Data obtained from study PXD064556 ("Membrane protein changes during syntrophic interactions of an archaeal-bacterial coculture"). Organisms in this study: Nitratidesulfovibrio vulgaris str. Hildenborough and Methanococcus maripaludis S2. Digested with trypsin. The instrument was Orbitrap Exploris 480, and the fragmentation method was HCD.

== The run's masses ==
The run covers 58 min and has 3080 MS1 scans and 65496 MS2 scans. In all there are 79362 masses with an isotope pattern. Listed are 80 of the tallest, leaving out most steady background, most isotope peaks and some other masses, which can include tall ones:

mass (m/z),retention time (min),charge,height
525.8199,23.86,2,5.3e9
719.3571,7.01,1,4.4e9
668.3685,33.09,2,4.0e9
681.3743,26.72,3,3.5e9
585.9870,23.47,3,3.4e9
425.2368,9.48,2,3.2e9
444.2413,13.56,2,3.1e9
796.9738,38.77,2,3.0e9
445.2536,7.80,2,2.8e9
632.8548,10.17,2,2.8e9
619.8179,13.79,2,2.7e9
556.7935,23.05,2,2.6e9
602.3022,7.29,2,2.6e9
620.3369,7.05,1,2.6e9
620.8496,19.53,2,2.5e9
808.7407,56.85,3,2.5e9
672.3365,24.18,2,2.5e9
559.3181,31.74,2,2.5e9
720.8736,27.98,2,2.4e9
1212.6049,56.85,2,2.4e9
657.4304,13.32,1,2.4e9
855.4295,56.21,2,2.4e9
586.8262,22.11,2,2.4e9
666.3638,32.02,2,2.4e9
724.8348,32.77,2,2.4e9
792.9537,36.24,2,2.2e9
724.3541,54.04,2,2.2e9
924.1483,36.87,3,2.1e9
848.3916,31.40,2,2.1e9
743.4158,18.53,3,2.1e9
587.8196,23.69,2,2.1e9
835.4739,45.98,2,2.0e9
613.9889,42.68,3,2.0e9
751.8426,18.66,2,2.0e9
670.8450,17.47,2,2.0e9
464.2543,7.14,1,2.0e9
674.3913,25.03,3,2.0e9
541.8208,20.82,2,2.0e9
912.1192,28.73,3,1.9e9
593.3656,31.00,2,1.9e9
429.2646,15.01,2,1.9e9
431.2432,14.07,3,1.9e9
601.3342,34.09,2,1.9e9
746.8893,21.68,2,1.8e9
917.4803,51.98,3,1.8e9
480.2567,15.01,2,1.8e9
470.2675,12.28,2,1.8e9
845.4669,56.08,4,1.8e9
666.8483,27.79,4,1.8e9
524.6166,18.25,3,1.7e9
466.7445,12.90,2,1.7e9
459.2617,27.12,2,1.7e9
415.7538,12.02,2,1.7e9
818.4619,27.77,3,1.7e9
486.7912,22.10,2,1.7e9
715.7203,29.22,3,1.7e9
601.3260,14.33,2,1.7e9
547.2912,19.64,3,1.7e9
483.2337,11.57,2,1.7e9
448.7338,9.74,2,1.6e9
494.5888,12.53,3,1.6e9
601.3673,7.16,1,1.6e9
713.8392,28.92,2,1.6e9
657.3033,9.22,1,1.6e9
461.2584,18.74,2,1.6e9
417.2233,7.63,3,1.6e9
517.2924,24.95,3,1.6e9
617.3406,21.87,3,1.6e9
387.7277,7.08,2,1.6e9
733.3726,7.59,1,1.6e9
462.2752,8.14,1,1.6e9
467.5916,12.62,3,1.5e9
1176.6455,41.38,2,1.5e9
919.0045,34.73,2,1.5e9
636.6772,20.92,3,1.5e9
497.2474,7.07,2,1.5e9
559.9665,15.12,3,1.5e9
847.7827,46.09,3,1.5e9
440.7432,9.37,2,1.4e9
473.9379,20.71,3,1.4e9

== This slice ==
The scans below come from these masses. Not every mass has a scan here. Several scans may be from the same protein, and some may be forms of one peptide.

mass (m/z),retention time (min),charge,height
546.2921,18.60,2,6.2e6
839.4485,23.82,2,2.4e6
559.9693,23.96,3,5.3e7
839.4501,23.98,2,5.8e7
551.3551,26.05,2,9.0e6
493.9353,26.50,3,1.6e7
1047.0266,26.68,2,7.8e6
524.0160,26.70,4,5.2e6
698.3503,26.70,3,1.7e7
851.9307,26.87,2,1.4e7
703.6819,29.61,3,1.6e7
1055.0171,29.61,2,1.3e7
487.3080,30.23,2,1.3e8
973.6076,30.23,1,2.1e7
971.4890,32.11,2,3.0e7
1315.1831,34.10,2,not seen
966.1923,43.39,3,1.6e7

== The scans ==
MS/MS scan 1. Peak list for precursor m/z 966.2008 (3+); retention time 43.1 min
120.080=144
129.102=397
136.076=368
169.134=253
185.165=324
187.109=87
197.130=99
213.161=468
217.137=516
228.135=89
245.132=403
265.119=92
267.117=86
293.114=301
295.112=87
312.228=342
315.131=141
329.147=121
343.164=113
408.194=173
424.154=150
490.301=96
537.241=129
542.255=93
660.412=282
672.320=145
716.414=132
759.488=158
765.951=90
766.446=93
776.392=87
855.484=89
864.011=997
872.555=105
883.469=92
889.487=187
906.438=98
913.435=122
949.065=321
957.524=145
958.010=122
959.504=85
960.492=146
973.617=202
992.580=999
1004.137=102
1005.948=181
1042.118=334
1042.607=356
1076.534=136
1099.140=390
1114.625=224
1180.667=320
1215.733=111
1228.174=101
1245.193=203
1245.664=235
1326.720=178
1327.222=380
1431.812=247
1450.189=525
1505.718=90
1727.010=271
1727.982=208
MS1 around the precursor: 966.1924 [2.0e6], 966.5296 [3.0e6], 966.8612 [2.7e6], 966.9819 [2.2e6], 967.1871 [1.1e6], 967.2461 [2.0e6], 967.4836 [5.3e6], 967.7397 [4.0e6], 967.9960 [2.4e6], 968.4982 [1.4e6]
Fragment matches:
y4	490.301
y6	660.412
y8	872.555
y9	973.617
y11	1215.733
y13	1431.812
y13^2+	716.414
y14^2+	765.951
y16	1727.010
y16^2+	864.011
y18^2+	949.065
y19^2+	992.580
y20^2+	1042.118
y21^2+	1099.140
y22^2+	1180.667
y23^2+	1245.193
y24^2+	1326.720
b2	245.132
b3	408.194
b4	537.241
y16-NH3^2+	855.484
a2	217.137
PV-CO internal	169.134
LV-CO internal	185.165
VS internal	187.109
PV internal	197.130
LV internal	213.161
YE-CO internal	265.119
MY-CO internal	267.117
YE internal	293.114
MY internal	295.112
MYE internal	424.154
immonium Y	136.076
y24^2+ isotope	1327.222
Candidate: IMYEYNVSGLPVVSENKTLVGILTTR
Est. probability: 90%
From: Inosine-5'-monophosphate dehydrogenase (guaB_3, A0A2L1CAG7)

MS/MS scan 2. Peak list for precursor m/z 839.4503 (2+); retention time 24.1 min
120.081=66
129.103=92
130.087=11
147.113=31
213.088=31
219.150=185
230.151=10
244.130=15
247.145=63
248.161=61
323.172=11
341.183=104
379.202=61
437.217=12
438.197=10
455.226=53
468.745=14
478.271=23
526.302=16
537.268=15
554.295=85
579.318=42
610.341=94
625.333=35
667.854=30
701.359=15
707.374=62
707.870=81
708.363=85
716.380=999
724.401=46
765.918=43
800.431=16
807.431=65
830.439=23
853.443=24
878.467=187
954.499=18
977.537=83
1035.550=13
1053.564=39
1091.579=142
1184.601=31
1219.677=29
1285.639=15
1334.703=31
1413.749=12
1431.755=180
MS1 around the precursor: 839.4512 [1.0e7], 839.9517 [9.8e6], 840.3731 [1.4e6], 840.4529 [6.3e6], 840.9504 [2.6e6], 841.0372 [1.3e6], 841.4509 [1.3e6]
Fragment matches:
y1	147.113
y2	248.161
y3	379.202
y4	478.271
y5	579.318
y6	708.363
y7	807.431
y8	878.467
y9	977.537
y10	1091.579
y11	1219.677
y11^2+	610.341
y12	1334.703
y12^2+	667.854
y13	1431.755
y13^2+	716.380
y14^2+	765.918
b2	247.145
b6	701.359
b7	800.431
y1-H2O	129.103
y1-NH3	130.087
y2-H2O	230.151
y13-H2O	1413.749
y13-H2O^2+	707.374
y13-NH3^2+	707.870
a2	219.150
parent-H2O^2+	830.439
PD internal	213.088
DK internal	244.130
PDK internal	341.183
PDKN internal	455.226
PDKNV internal	554.295
PDKNVA internal	625.333
immonium F	120.081
Candidate: FVPDKNVAVETVMTK
Est. probability: 99%
From: Inosine-5'-monophosphate dehydrogenase (guaB_3, A0A2L1CAG7)

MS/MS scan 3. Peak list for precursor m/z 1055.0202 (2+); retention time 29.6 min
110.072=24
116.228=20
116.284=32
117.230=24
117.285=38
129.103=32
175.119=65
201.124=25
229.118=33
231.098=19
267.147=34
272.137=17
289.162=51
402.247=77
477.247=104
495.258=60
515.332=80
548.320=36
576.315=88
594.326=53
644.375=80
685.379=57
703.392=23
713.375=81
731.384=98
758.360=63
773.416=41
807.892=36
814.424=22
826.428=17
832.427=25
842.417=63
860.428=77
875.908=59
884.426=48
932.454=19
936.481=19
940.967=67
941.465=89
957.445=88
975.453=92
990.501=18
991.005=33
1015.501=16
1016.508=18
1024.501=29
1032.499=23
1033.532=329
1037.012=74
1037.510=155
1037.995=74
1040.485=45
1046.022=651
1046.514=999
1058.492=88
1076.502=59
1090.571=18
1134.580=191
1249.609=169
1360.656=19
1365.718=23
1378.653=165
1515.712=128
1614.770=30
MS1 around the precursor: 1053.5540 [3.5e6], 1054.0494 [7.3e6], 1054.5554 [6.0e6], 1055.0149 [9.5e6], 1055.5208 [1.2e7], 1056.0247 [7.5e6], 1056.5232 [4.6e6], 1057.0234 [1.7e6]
Fragment matches:
y1	175.119
y2	289.162
y3	402.247
y4	515.332
y5	644.375
y6	773.416
y7	936.481
y8	1033.532
y9	1134.580
y10	1249.609
y11	1378.653
y12	1515.712
y12^2+	758.360
y13	1614.770
y13^2+	807.892
y14^2+	884.426
y15^2+	940.967
y16^2+	990.501
b2	229.118
b4	495.258
b5	594.326
b6	731.384
b7	860.428
b8	975.453
b9	1076.502
y2-NH3	272.137
y8-NH3	1016.508
y14-NH3^2+	875.908
y15-NH3^2+	932.454
b4-H2O	477.247
b5-H2O	576.315
b6-H2O	713.375
b7-H2O	842.417
b8-H2O	957.445
b9-H2O	1058.492
a2	201.124
a6	703.392
parent-H2O^2+	1046.022
parent-NH3^2+	1046.514
LH[Oxidation] internal	267.147
immonium H	110.072
y15^2+ isotope	941.465
y16^2+ isotope	991.005
Candidate: EVLH[Oxidation]VHEDTPYEEILNR
Est. probability: 90%
From: Inosine-5'-monophosphate dehydrogenase (guaB_3, A0A2L1CAG7)

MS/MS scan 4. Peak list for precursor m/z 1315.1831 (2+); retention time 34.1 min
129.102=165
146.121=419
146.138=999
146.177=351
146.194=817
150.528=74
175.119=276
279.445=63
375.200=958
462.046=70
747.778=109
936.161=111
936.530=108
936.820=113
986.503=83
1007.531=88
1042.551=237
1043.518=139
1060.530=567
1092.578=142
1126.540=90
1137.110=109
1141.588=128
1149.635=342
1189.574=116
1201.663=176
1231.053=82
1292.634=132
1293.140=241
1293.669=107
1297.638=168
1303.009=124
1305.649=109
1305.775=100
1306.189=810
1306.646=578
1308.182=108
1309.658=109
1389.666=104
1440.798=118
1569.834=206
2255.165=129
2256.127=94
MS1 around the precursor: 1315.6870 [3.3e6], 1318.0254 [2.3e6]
Fragment matches:
y1	175.119
y3	375.200
y10	1060.530
y11	1189.574
y13	1389.666
y18^2+	986.503
y20^2+	1092.578
y21^2+	1149.635
b9	1042.551
b10	1141.588
b13	1440.798
b14	1569.834
b21	2255.165
y10-NH3	1043.518
parent-H2O^2+	1306.189
parent-NH3^2+	1306.646
Candidate: MAENLVIRDVVTVEPSSSVLDAER
Est. probability: 90%
From: Inosine-5'-monophosphate dehydrogenase (guaB_3, A0A2L1CAG7)

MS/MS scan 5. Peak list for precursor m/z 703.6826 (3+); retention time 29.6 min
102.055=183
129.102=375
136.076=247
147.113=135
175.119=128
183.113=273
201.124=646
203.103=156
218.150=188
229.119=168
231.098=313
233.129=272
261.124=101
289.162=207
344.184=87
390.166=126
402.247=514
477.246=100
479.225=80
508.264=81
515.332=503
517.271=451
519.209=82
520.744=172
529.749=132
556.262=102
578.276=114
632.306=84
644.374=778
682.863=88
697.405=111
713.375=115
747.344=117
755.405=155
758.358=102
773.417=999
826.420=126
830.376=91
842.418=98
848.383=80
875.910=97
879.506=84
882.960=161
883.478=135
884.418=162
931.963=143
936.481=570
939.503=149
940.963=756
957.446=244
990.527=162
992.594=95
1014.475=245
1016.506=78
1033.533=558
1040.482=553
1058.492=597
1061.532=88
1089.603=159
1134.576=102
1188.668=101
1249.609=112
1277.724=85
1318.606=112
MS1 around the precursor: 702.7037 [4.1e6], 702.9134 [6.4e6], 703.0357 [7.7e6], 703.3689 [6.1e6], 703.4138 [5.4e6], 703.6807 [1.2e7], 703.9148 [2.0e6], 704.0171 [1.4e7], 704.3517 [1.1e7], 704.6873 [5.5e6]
Same neutral mass as scan 3, in a different charge state and at about the same time. The peaks in common include scan 3's y6, y7, y8, y9, y10, y12^2+, y14^2+ and y15^2+.
Fragment matches:
y1	175.119
y2	289.162
y3	402.247
y4	515.332
y5	644.374
y6	773.417
y7	936.481
y8	1033.533
y8^2+	517.271
y9	1134.576
y10	1249.609
y12^2+	758.358
y14^2+	884.418
y15^2+	940.963
b2	229.119
y6-H2O	755.405
y8-NH3	1016.506
y8-H2O^2+	508.264
y14-NH3^2+	875.910
y15-H2O^2+	931.963
b4-H2O	477.246
b6-H2O	713.375
b7-H2O	842.418
b8-H2O	957.446
b8-H2O^2+	479.225
b9-H2O	1058.492
b9-H2O^2+	529.749
b10-H2O^2+	578.276
b11-H2O	1318.606
a1	102.055
a2	201.124
PY-CO internal	233.129
PY internal	261.124
PYE internal	390.166
PYEE internal	519.209
immonium Y	136.076
Candidate: EVLH[Oxidation]VHEDTPYEEILNR
Est. probability: 75%
Not ruled out: something unlisted (prob. 25%)
From: Inosine-5'-monophosphate dehydrogenase (guaB_3, A0A2L1CAG7), if the peptide is right

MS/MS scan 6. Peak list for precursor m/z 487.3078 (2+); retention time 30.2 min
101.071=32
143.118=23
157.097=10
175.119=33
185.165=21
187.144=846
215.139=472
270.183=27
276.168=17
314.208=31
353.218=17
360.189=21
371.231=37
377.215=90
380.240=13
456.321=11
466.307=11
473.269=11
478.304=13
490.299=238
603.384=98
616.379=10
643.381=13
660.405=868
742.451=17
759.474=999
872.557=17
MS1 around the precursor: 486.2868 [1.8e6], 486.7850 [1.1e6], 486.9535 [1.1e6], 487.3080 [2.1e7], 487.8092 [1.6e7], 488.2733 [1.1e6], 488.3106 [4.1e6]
Relative to scan 1, this peptide measures about 1922.98 Da lighter. The peaks in common include scan 1's y4, y6 and y8.
Fragment matches:
y1	175.119
y2	276.168
y3	377.215
y4	490.299
y5	603.384
y6	660.405
y7	759.474
y7^2+	380.240
y8	872.557
b2	215.139
b3	314.208
b4	371.231
y3-NH3	360.189
y4-NH3	473.269
y6-NH3	643.381
y7-NH3	742.451
b4-H2O	353.218
b5-H2O	466.307
a2	187.144
parent-H2O^2+	478.304
VG internal	157.097
LVG internal	270.183
Candidate: TLVGILTTR
Est. probability: 99%
From: Inosine-5'-monophosphate dehydrogenase (guaB_3, A0A2L1CAG7)

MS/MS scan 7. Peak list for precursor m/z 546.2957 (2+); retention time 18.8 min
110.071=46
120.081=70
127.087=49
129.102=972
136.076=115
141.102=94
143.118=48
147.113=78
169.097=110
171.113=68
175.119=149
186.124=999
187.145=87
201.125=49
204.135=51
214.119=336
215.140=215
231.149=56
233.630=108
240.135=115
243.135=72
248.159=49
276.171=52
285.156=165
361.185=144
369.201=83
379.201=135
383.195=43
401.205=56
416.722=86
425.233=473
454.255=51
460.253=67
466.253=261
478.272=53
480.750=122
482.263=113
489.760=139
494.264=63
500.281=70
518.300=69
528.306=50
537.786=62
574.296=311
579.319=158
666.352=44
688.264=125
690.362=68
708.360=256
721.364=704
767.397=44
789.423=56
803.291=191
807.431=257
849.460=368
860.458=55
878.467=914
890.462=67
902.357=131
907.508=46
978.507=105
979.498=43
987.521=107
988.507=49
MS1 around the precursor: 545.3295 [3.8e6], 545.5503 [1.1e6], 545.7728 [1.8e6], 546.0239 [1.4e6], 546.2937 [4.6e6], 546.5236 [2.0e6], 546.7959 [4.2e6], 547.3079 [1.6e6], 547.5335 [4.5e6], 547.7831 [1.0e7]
Compared with scan 2, this peptide measures about 586.31 Da lighter. Recurring here: scan 2's y1, y2, y3, y4, y5, y6, y7 and y8. Moved by the same mass: that scan's b7 to 214.119 (b2 here).
Fragment matches:
y1	147.113
y2	248.159
y3	379.201
y4	478.272
y5	579.319
y6	708.360
y7	807.431
y8	878.467
b2	214.119
b3	285.156
y1-H2O	129.102
y7-H2O	789.423
y8-H2O	860.458
a2	186.124
AVET internal	401.205
Candidate: NVAVETVMTK
Est. probability: 99%
From: Inosine-5'-monophosphate dehydrogenase (guaB_3, A0A2L1CAG7)

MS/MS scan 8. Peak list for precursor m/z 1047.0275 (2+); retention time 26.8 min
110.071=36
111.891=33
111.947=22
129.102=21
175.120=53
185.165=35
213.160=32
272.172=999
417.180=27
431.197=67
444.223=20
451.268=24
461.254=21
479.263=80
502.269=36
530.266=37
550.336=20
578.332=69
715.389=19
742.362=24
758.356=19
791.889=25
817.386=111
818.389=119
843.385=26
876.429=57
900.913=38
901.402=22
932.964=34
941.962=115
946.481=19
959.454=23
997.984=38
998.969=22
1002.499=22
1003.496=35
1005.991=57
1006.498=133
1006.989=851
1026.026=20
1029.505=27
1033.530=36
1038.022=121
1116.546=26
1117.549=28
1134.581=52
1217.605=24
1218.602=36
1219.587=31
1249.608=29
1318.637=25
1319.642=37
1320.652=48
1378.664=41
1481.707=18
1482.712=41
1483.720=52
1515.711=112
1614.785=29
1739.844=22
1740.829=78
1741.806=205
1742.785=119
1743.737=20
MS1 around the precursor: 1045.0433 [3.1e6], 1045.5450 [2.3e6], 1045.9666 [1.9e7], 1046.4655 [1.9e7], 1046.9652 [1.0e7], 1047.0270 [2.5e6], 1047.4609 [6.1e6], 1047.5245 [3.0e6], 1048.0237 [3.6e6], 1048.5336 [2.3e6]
Against scan 3, this peptide measures about 15.99 Da lighter. Shared peaks include scan 3's y1, y8, y9, y10, y11, y12, y12^2+ and y13. Moved by the same mass, divided by the ion's charge: scan 3's b4 to 479.263, b5 to 578.332, b6 to 715.389, b8 to 959.454, y14^2+ to 876.429.
Fragment matches:
y1	175.120
y8	1033.530
y9	1134.581
y10	1249.608
y11	1378.664
y12	1515.711
y12^2+	758.356
y13	1614.785
y14^2+	876.429
y15^2+	932.964
b4	479.263
b5	578.332
b6	715.389
b8	959.454
y9-NH3	1117.549
b4-H2O	461.254
a4	451.268
a5	550.336
parent-H2O^2+	1038.022
immonium H	110.071
Candidate: EVLHVHEDTPYEEILNR
Est. probability: 99%
From: Inosine-5'-monophosphate dehydrogenase (guaB_3, A0A2L1CAG7)

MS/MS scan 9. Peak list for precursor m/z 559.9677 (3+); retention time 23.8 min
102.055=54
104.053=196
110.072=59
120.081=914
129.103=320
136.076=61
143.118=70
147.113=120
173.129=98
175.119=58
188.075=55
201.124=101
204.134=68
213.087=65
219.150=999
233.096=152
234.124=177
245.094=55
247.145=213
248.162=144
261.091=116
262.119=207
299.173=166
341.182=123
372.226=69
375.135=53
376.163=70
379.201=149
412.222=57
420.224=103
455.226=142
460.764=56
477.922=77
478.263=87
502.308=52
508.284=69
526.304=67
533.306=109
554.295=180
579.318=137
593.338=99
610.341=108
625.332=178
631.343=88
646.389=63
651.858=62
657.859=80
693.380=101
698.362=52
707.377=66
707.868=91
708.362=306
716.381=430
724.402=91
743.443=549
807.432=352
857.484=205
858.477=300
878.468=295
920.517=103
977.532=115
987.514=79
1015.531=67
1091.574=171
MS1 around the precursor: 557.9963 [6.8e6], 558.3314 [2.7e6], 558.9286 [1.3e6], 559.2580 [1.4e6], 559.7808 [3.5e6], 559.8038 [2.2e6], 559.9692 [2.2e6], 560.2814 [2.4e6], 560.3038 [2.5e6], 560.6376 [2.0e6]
Same neutral mass as scan 2, at another charge and at about the same time. Shared peaks include scan 2's y5, y6, y7, y8, y9, y10, y11^2+ and y13^2+.
Fragment matches:
y1	147.113
y2	248.162
y3	379.201
y5	579.318
y6	708.362
y7	807.432
y8	878.468
y9	977.532
y10	1091.574
y11^2+	610.341
y13^2+	716.381
y13^3+	477.922
b2	247.145
y1-H2O	129.103
y13-H2O^2+	707.377
y13-NH3^2+	707.868
a2	219.150
parent-NH3^3+	554.295
TV-CO internal	173.129
TV internal	201.124
PD internal	213.087
MT internal	233.096
PDK internal	341.182
PDKN internal	455.226
PDKNVA internal	625.332
immonium E	102.055
immonium M	104.053
immonium F	120.081
Candidate: FVPDKNVAVETVMTK
Est. probability: 99%
From: Inosine-5'-monophosphate dehydrogenase (guaB_3, A0A2L1CAG7)

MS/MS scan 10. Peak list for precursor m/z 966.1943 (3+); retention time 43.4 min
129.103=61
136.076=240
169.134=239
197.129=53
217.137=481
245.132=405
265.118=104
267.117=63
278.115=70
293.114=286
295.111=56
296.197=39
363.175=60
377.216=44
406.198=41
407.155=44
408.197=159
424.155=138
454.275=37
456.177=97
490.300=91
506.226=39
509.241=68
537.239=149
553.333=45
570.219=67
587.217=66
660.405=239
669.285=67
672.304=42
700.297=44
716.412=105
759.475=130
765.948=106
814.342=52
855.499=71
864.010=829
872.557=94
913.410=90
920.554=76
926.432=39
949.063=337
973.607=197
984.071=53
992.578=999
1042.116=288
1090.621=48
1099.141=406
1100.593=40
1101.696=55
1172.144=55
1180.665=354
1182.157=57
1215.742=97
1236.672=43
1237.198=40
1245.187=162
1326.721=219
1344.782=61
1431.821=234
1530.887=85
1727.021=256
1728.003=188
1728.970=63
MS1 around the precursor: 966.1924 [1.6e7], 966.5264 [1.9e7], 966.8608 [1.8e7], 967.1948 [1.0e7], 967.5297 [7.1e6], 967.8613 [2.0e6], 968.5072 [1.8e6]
Same precursor as scan 1 and at about the same time. The peaks in common include that scan's y16^2+, y18^2+, y19^2+, y20^2+, y21^2+, y22^2+, y23^2+ and y24^2+.
Fragment matches:
y3	377.216
y4	490.300
y6	660.405
y7	759.475
y8	872.557
y9	973.607
y10	1101.696
y11	1215.742
y12	1344.782
y13	1431.821
y13^2+	716.412
y14	1530.887
y14^2+	765.948
y16	1727.021
y16^2+	864.010
y17^2+	920.554
y18^2+	949.063
y19^2+	992.578
y20^2+	1042.116
y21^2+	1099.141
y22^2+	1180.665
y23^2+	1245.187
y24^2+	1326.721
b2	245.132
b3	408.197
b4	537.239
b5	700.297
b6	814.342
b7	913.410
y16-NH3^2+	855.499
y19-NH3^2+	984.071
y21-NH3^2+	1090.621
y22-NH3^2+	1172.144
y23-NH3^2+	1236.672
a2	217.137
a4	509.241
a5	672.304
PV-CO internal	169.134
PV internal	197.129
YE-CO internal	265.118
MY-CO internal	267.117
YN internal	278.115
YE internal	293.114
MY internal	295.111
PVV internal	296.197
EYN internal	407.155
MYE internal	424.155
YEY internal	456.177
EYNV internal	506.226
YEYN internal	570.219
MYEY internal	587.217
immonium Y	136.076
Candidate: IMYEYNVSGLPVVSENKTLVGILTTR
Est. probability: 99%
From: Inosine-5'-monophosphate dehydrogenase (guaB_3, A0A2L1CAG7)

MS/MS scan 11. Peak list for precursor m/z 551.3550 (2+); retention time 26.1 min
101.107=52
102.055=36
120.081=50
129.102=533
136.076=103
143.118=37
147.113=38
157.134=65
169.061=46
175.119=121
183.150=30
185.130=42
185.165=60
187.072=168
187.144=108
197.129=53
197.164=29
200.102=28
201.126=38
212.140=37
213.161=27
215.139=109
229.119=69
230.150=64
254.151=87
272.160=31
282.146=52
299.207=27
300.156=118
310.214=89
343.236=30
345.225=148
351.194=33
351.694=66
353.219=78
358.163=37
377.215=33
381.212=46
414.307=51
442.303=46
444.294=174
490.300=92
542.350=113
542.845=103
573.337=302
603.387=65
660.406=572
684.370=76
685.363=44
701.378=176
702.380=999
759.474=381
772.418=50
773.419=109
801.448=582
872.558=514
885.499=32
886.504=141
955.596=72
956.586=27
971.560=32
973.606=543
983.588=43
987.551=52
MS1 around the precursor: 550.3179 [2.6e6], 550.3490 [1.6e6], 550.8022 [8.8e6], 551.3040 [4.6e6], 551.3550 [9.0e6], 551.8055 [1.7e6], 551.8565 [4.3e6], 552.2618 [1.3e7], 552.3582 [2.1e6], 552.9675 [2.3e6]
Against scan 6, the neutral mass is about 128.09 Da heavier. The peaks in common include scan 6's y1, y3, y4, y5, y6, y7 and y8. Shifted by that mass: that scan's b2 to 343.236 (b3 here), b3 to 442.303 (b4 here).
Fragment matches:
y1	175.119
y3	377.215
y4	490.300
y5	603.387
y6	660.406
y7	759.474
y8	872.558
y9	973.606
b2	230.150
b3	343.236
b4	442.303
y9-H2O	955.596
y9-NH3	956.586
b2-H2O	212.140
a1	101.107
a4	414.307
parent-H2O^2+	542.350
parent-NH3^2+	542.845
Candidate: KTLVGILTTR
Est. probability: 99%
From: Inosine-5'-monophosphate dehydrogenase (guaB_3, A0A2L1CAG7)

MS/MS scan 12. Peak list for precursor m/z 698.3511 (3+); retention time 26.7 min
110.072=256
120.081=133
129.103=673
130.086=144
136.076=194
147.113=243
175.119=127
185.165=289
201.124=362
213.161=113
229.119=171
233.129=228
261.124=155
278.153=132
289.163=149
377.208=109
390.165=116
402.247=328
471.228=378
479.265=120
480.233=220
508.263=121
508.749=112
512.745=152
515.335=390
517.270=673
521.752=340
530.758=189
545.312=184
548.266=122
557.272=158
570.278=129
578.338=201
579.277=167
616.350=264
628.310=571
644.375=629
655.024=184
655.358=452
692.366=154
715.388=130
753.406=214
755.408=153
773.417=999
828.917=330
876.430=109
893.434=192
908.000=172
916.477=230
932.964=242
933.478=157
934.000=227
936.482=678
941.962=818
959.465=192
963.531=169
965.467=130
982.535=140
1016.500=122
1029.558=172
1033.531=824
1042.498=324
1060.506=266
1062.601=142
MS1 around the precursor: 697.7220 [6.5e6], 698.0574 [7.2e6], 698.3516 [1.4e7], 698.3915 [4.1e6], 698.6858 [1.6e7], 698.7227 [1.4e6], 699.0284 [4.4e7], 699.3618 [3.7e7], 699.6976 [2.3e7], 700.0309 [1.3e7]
Same neutral mass as scan 8, at another charge and at about the same time. The peaks in common include that scan's b4, b5, b6, b8, y1, y8, y14^2+ and y15^2+.
Fragment matches:
y1	175.119
y2	289.163
y3	402.247
y4	515.335
y5	644.375
y6	773.417
y7	936.482
y8	1033.531
y8^2+	517.270
y14^2+	876.430
y15^2+	932.964
b2	229.119
b4	479.265
b5	578.338
b6	715.388
b8	959.465
b8^2+	480.233
b9	1060.506
b9^2+	530.758
b10^2+	579.277
y6-H2O	755.408
y8-NH3	1016.500
y8-H2O^2+	508.263
b8-H2O^2+	471.228
b9-H2O	1042.498
b9-H2O^2+	521.752
b10-H2O^2+	570.278
a2	201.124
VL-CO internal	185.165
VL internal	213.161
PY-CO internal	233.129
PY internal	261.124
PYE internal	390.165
immonium H	110.072
immonium Y	136.076
Candidate: EVLHVHEDTPYEEILNR
Est. probability: 99%
From: Inosine-5'-monophosphate dehydrogenase (guaB_3, A0A2L1CAG7)
Looks chimeric with: KPPINLENGVIYHAGPIMK [z=3] - y1 147.113, y2 278.153, y5 545.312, y6 616.350, y7 753.406, y8 916.477, b9 963.531, y9 1029.558, b10 1062.601

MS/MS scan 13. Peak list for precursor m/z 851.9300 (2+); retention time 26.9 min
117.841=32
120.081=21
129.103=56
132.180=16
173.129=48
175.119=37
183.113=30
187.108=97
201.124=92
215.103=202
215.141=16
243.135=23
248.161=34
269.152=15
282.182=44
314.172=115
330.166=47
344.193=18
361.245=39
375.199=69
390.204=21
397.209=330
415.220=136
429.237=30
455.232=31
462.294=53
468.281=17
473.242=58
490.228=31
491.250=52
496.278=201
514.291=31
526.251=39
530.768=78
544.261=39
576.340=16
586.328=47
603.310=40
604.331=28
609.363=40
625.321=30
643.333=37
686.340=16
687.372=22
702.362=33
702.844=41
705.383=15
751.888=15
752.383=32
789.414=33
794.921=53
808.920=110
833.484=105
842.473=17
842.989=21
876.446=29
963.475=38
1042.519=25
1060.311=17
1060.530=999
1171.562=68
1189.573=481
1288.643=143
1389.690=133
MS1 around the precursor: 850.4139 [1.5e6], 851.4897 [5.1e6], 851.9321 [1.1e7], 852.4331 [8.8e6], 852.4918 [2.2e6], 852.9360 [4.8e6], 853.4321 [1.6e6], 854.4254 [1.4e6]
Relative to scan 4, this peptide measures about 926.51 Da lighter. Shared peaks include scan 4's y1, y3, y10, y11 and y13. Moved by the same mass: scan 4's b13 to 514.291 (b5 here), b14 to 643.333 (b6 here).
Fragment matches:
y1	175.119
y3	375.199
y4	490.228
y5	603.310
y7	789.414
y8	876.446
y9	963.475
y10	1060.530
y10^2+	530.768
y11	1189.573
y12	1288.643
y13	1389.690
b2	215.103
b3	314.172
b4	415.220
b5	514.291
b6	643.333
y9-H2O^2+	473.242
y10-H2O	1042.519
y11-H2O	1171.562
y13-H2O^2+	686.340
b4-H2O	397.209
b5-H2O	496.278
b6-H2O	625.321
a2	187.108
VT-CO internal	173.129
VT-H2O internal	183.113
VT internal	201.124
TVE internal	330.166
VTVE internal	429.237
Candidate: DVVTVEPSSSVLDAER
Est. probability: 99%
From: Inosine-5'-monophosphate dehydrogenase (guaB_3, A0A2L1CAG7)

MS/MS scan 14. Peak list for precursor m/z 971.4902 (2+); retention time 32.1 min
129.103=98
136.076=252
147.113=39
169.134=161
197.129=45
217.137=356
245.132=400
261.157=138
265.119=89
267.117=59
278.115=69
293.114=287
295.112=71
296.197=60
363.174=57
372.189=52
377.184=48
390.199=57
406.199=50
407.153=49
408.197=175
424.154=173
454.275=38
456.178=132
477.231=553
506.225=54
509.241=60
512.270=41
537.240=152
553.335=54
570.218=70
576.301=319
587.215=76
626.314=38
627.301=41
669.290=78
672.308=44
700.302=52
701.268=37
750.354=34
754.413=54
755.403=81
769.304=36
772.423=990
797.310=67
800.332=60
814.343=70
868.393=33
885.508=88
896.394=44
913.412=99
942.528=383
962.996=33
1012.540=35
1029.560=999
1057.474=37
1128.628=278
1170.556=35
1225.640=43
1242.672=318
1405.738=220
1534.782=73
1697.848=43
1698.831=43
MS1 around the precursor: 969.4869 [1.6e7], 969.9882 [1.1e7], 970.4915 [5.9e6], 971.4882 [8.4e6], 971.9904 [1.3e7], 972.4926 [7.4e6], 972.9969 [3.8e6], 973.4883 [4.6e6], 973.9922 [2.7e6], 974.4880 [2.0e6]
Against scan 10, this peptide measures about 954.60 Da lighter. Shared peaks include that scan's b2, b3, b4, b5, b6 and b7. Shifted by that mass: that scan's y13 to 477.231 (y4 here), y14 to 576.301 (y5 here), y16 to 772.423 (y7 here).
Fragment matches:
y1	147.113
y2	261.157
y3	390.199
y4	477.231
y5	576.301
y7	772.423
y8	885.508
y9	942.528
y10	1029.560
y11	1128.628
y12	1242.672
y13	1405.738
y14	1534.782
y15	1697.848
b2	245.132
b3	408.197
b4	537.240
b5	700.302
b6	814.343
b7	913.412
b9	1057.474
b10	1170.556
y1-H2O	129.103
y3-H2O	372.189
y7-H2O	754.413
y7-NH3	755.403
y10-NH3	1012.540
y12-NH3	1225.640
b7-NH3	896.394
a2	217.137
a4	509.241
a5	672.308
PV-CO internal	169.134
PV internal	197.129
YE-CO internal	265.119
MY-CO internal	267.117
YN internal	278.115
YE internal	293.114
MY internal	295.112
PVV internal	296.197
YNV internal	377.184
MYE internal	424.154
YEY internal	456.178
EYNV internal	506.225
PVVSE internal	512.270
YEYN internal	570.218
MYEY internal	587.215
PVVSEN internal	626.314
immonium Y	136.076
Candidate: IMYEYNVSGLPVVSENK
Est. probability: 99%
From: Inosine-5'-monophosphate dehydrogenase (guaB_3, A0A2L1CAG7)

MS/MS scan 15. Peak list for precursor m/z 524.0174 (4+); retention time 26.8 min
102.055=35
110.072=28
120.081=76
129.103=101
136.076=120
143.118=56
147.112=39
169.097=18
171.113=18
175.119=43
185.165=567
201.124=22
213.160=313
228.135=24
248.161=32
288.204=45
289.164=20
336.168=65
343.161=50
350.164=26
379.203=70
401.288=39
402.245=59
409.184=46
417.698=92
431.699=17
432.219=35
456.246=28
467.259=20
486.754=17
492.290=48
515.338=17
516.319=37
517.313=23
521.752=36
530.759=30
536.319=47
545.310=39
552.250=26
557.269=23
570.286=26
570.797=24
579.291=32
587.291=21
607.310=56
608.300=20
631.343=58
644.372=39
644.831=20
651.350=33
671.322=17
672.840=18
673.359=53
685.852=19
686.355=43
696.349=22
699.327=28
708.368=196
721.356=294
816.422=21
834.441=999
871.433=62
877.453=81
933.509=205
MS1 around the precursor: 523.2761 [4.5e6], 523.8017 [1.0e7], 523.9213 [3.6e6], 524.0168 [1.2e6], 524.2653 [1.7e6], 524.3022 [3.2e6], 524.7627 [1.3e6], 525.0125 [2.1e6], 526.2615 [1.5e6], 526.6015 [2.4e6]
The same neutral mass as scan 12, in a different charge state and at about the same time. The peaks in common include that scan's b9^2+, b10^2+, y1, y2, y3, y4 and y5.
Fragment matches:
y1	175.119
y2	289.164
y3	402.245
y4	515.338
y5	644.372
b9^2+	530.759
b10^2+	579.291
b9-H2O^2+	521.752
b10-H2O^2+	570.286
a1	102.055
a2	201.124
immonium H	110.072
immonium Y	136.076
Candidate: EVLHVHEDTPYEEILNR
Est. probability: 90%
From: Inosine-5'-monophosphate dehydrogenase (guaB_3, A0A2L1CAG7)
Looks chimeric with: IVINDIMTK [z=2] - y1 147.112, b2 213.160, y2 248.161, y3 379.203, y4 492.290, y6 721.356, y7 834.441, y8 933.509

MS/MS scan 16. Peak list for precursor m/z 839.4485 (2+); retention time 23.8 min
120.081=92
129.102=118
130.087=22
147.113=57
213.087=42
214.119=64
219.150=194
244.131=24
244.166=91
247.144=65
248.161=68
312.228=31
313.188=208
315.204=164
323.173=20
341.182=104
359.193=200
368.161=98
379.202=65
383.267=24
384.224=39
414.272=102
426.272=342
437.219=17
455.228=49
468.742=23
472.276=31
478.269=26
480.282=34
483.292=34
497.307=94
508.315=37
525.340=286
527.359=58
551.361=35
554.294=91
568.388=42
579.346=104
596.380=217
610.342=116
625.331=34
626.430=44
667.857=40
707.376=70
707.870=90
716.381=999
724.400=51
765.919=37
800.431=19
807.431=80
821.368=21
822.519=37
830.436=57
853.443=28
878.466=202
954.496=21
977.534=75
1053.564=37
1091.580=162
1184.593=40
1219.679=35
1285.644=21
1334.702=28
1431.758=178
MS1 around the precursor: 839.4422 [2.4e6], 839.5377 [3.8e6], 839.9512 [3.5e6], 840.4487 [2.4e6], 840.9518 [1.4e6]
The same neutral mass as scan 9, in a different charge state and at about the same time. The peaks in common include that scan's y2, y3, y7, y8, y9, y10, y11^2+ and y13^2+.
Fragment matches:
y1	147.113
y2	248.161
y3	379.202
y4	478.269
y7	807.431
y8	878.466
y9	977.534
y10	1091.580
y11	1219.679
y11^2+	610.342
y12	1334.702
y12^2+	667.857
y13	1431.758
y13^2+	716.381
y14^2+	765.919
b2	247.144
b7	800.431
y1-H2O	129.102
y1-NH3	130.087
y13-H2O^2+	707.376
y13-NH3^2+	707.870
a2	219.150
parent-H2O^2+	830.436
PD internal	213.087
NV internal	214.119
DK internal	244.131
PDK internal	341.182
NVAV internal	384.224
PDKN internal	455.228
PDKNV internal	554.294
PDKNVA internal	625.331
immonium F	120.081
Candidate: FVPDKNVAVETVMTK
Est. probability: 99%
From: Inosine-5'-monophosphate dehydrogenase (guaB_3, A0A2L1CAG7)

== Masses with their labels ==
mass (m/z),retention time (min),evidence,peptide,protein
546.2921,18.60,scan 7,NVAVETVMTK,Inosine-5'-monophosphate dehydrogenase (A0A2L1CAG7)
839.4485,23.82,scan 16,FVPDKNVAVETVMTK,Inosine-5'-monophosphate dehydrogenase (A0A2L1CAG7)
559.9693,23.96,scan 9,FVPDKNVAVETVMTK,Inosine-5'-monophosphate dehydrogenase (A0A2L1CAG7)
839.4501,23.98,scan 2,FVPDKNVAVETVMTK,Inosine-5'-monophosphate dehydrogenase (A0A2L1CAG7)
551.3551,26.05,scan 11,KTLVGILTTR,Inosine-5'-monophosphate dehydrogenase (A0A2L1CAG7)
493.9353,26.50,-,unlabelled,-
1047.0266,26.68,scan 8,EVLHVHEDTPYEEILNR,Inosine-5'-monophosphate dehydrogenase (A0A2L1CAG7)
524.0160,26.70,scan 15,EVLHVHEDTPYEEILNR,Inosine-5'-monophosphate dehydrogenase (A0A2L1CAG7)
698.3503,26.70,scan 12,EVLHVHEDTPYEEILNR,Inosine-5'-monophosphate dehydrogenase (A0A2L1CAG7)
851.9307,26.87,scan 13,DVVTVEPSSSVLDAER,Inosine-5'-monophosphate dehydrogenase (A0A2L1CAG7)
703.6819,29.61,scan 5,EVLH[Oxidation]VHEDTPYEEILNR (uncertain),"Inosine-5'-monophosphate dehydrogenase (A0A2L1CAG7), if the peptide is right"
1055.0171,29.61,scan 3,EVLH[Oxidation]VHEDTPYEEILNR,Inosine-5'-monophosphate dehydrogenase (A0A2L1CAG7)
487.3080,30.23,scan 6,TLVGILTTR,Inosine-5'-monophosphate dehydrogenase (A0A2L1CAG7)
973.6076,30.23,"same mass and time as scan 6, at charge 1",TLVGILTTR,Inosine-5'-monophosphate dehydrogenase (A0A2L1CAG7)
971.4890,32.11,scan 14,IMYEYNVSGLPVVSENK,Inosine-5'-monophosphate dehydrogenase (A0A2L1CAG7)
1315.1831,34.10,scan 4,MAENLVIRDVVTVEPSSSVLDAER,Inosine-5'-monophosphate dehydrogenase (A0A2L1CAG7)
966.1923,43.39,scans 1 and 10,IMYEYNVSGLPVVSENKTLVGILTTR,Inosine-5'-monophosphate dehydrogenase (A0A2L1CAG7)

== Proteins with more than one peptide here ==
- Scans 1, 2, 3, 4, 6, 7, 8, 9, 10, 11, 12, 13, 14, 15 and 16: 9 peptides of Inosine-5'-monophosphate dehydrogenase (guaB_3, A0A2L1CAG7). These scans cover residues 91-140 and 144-175 of its 496 residues. Scan 5 may belong here too.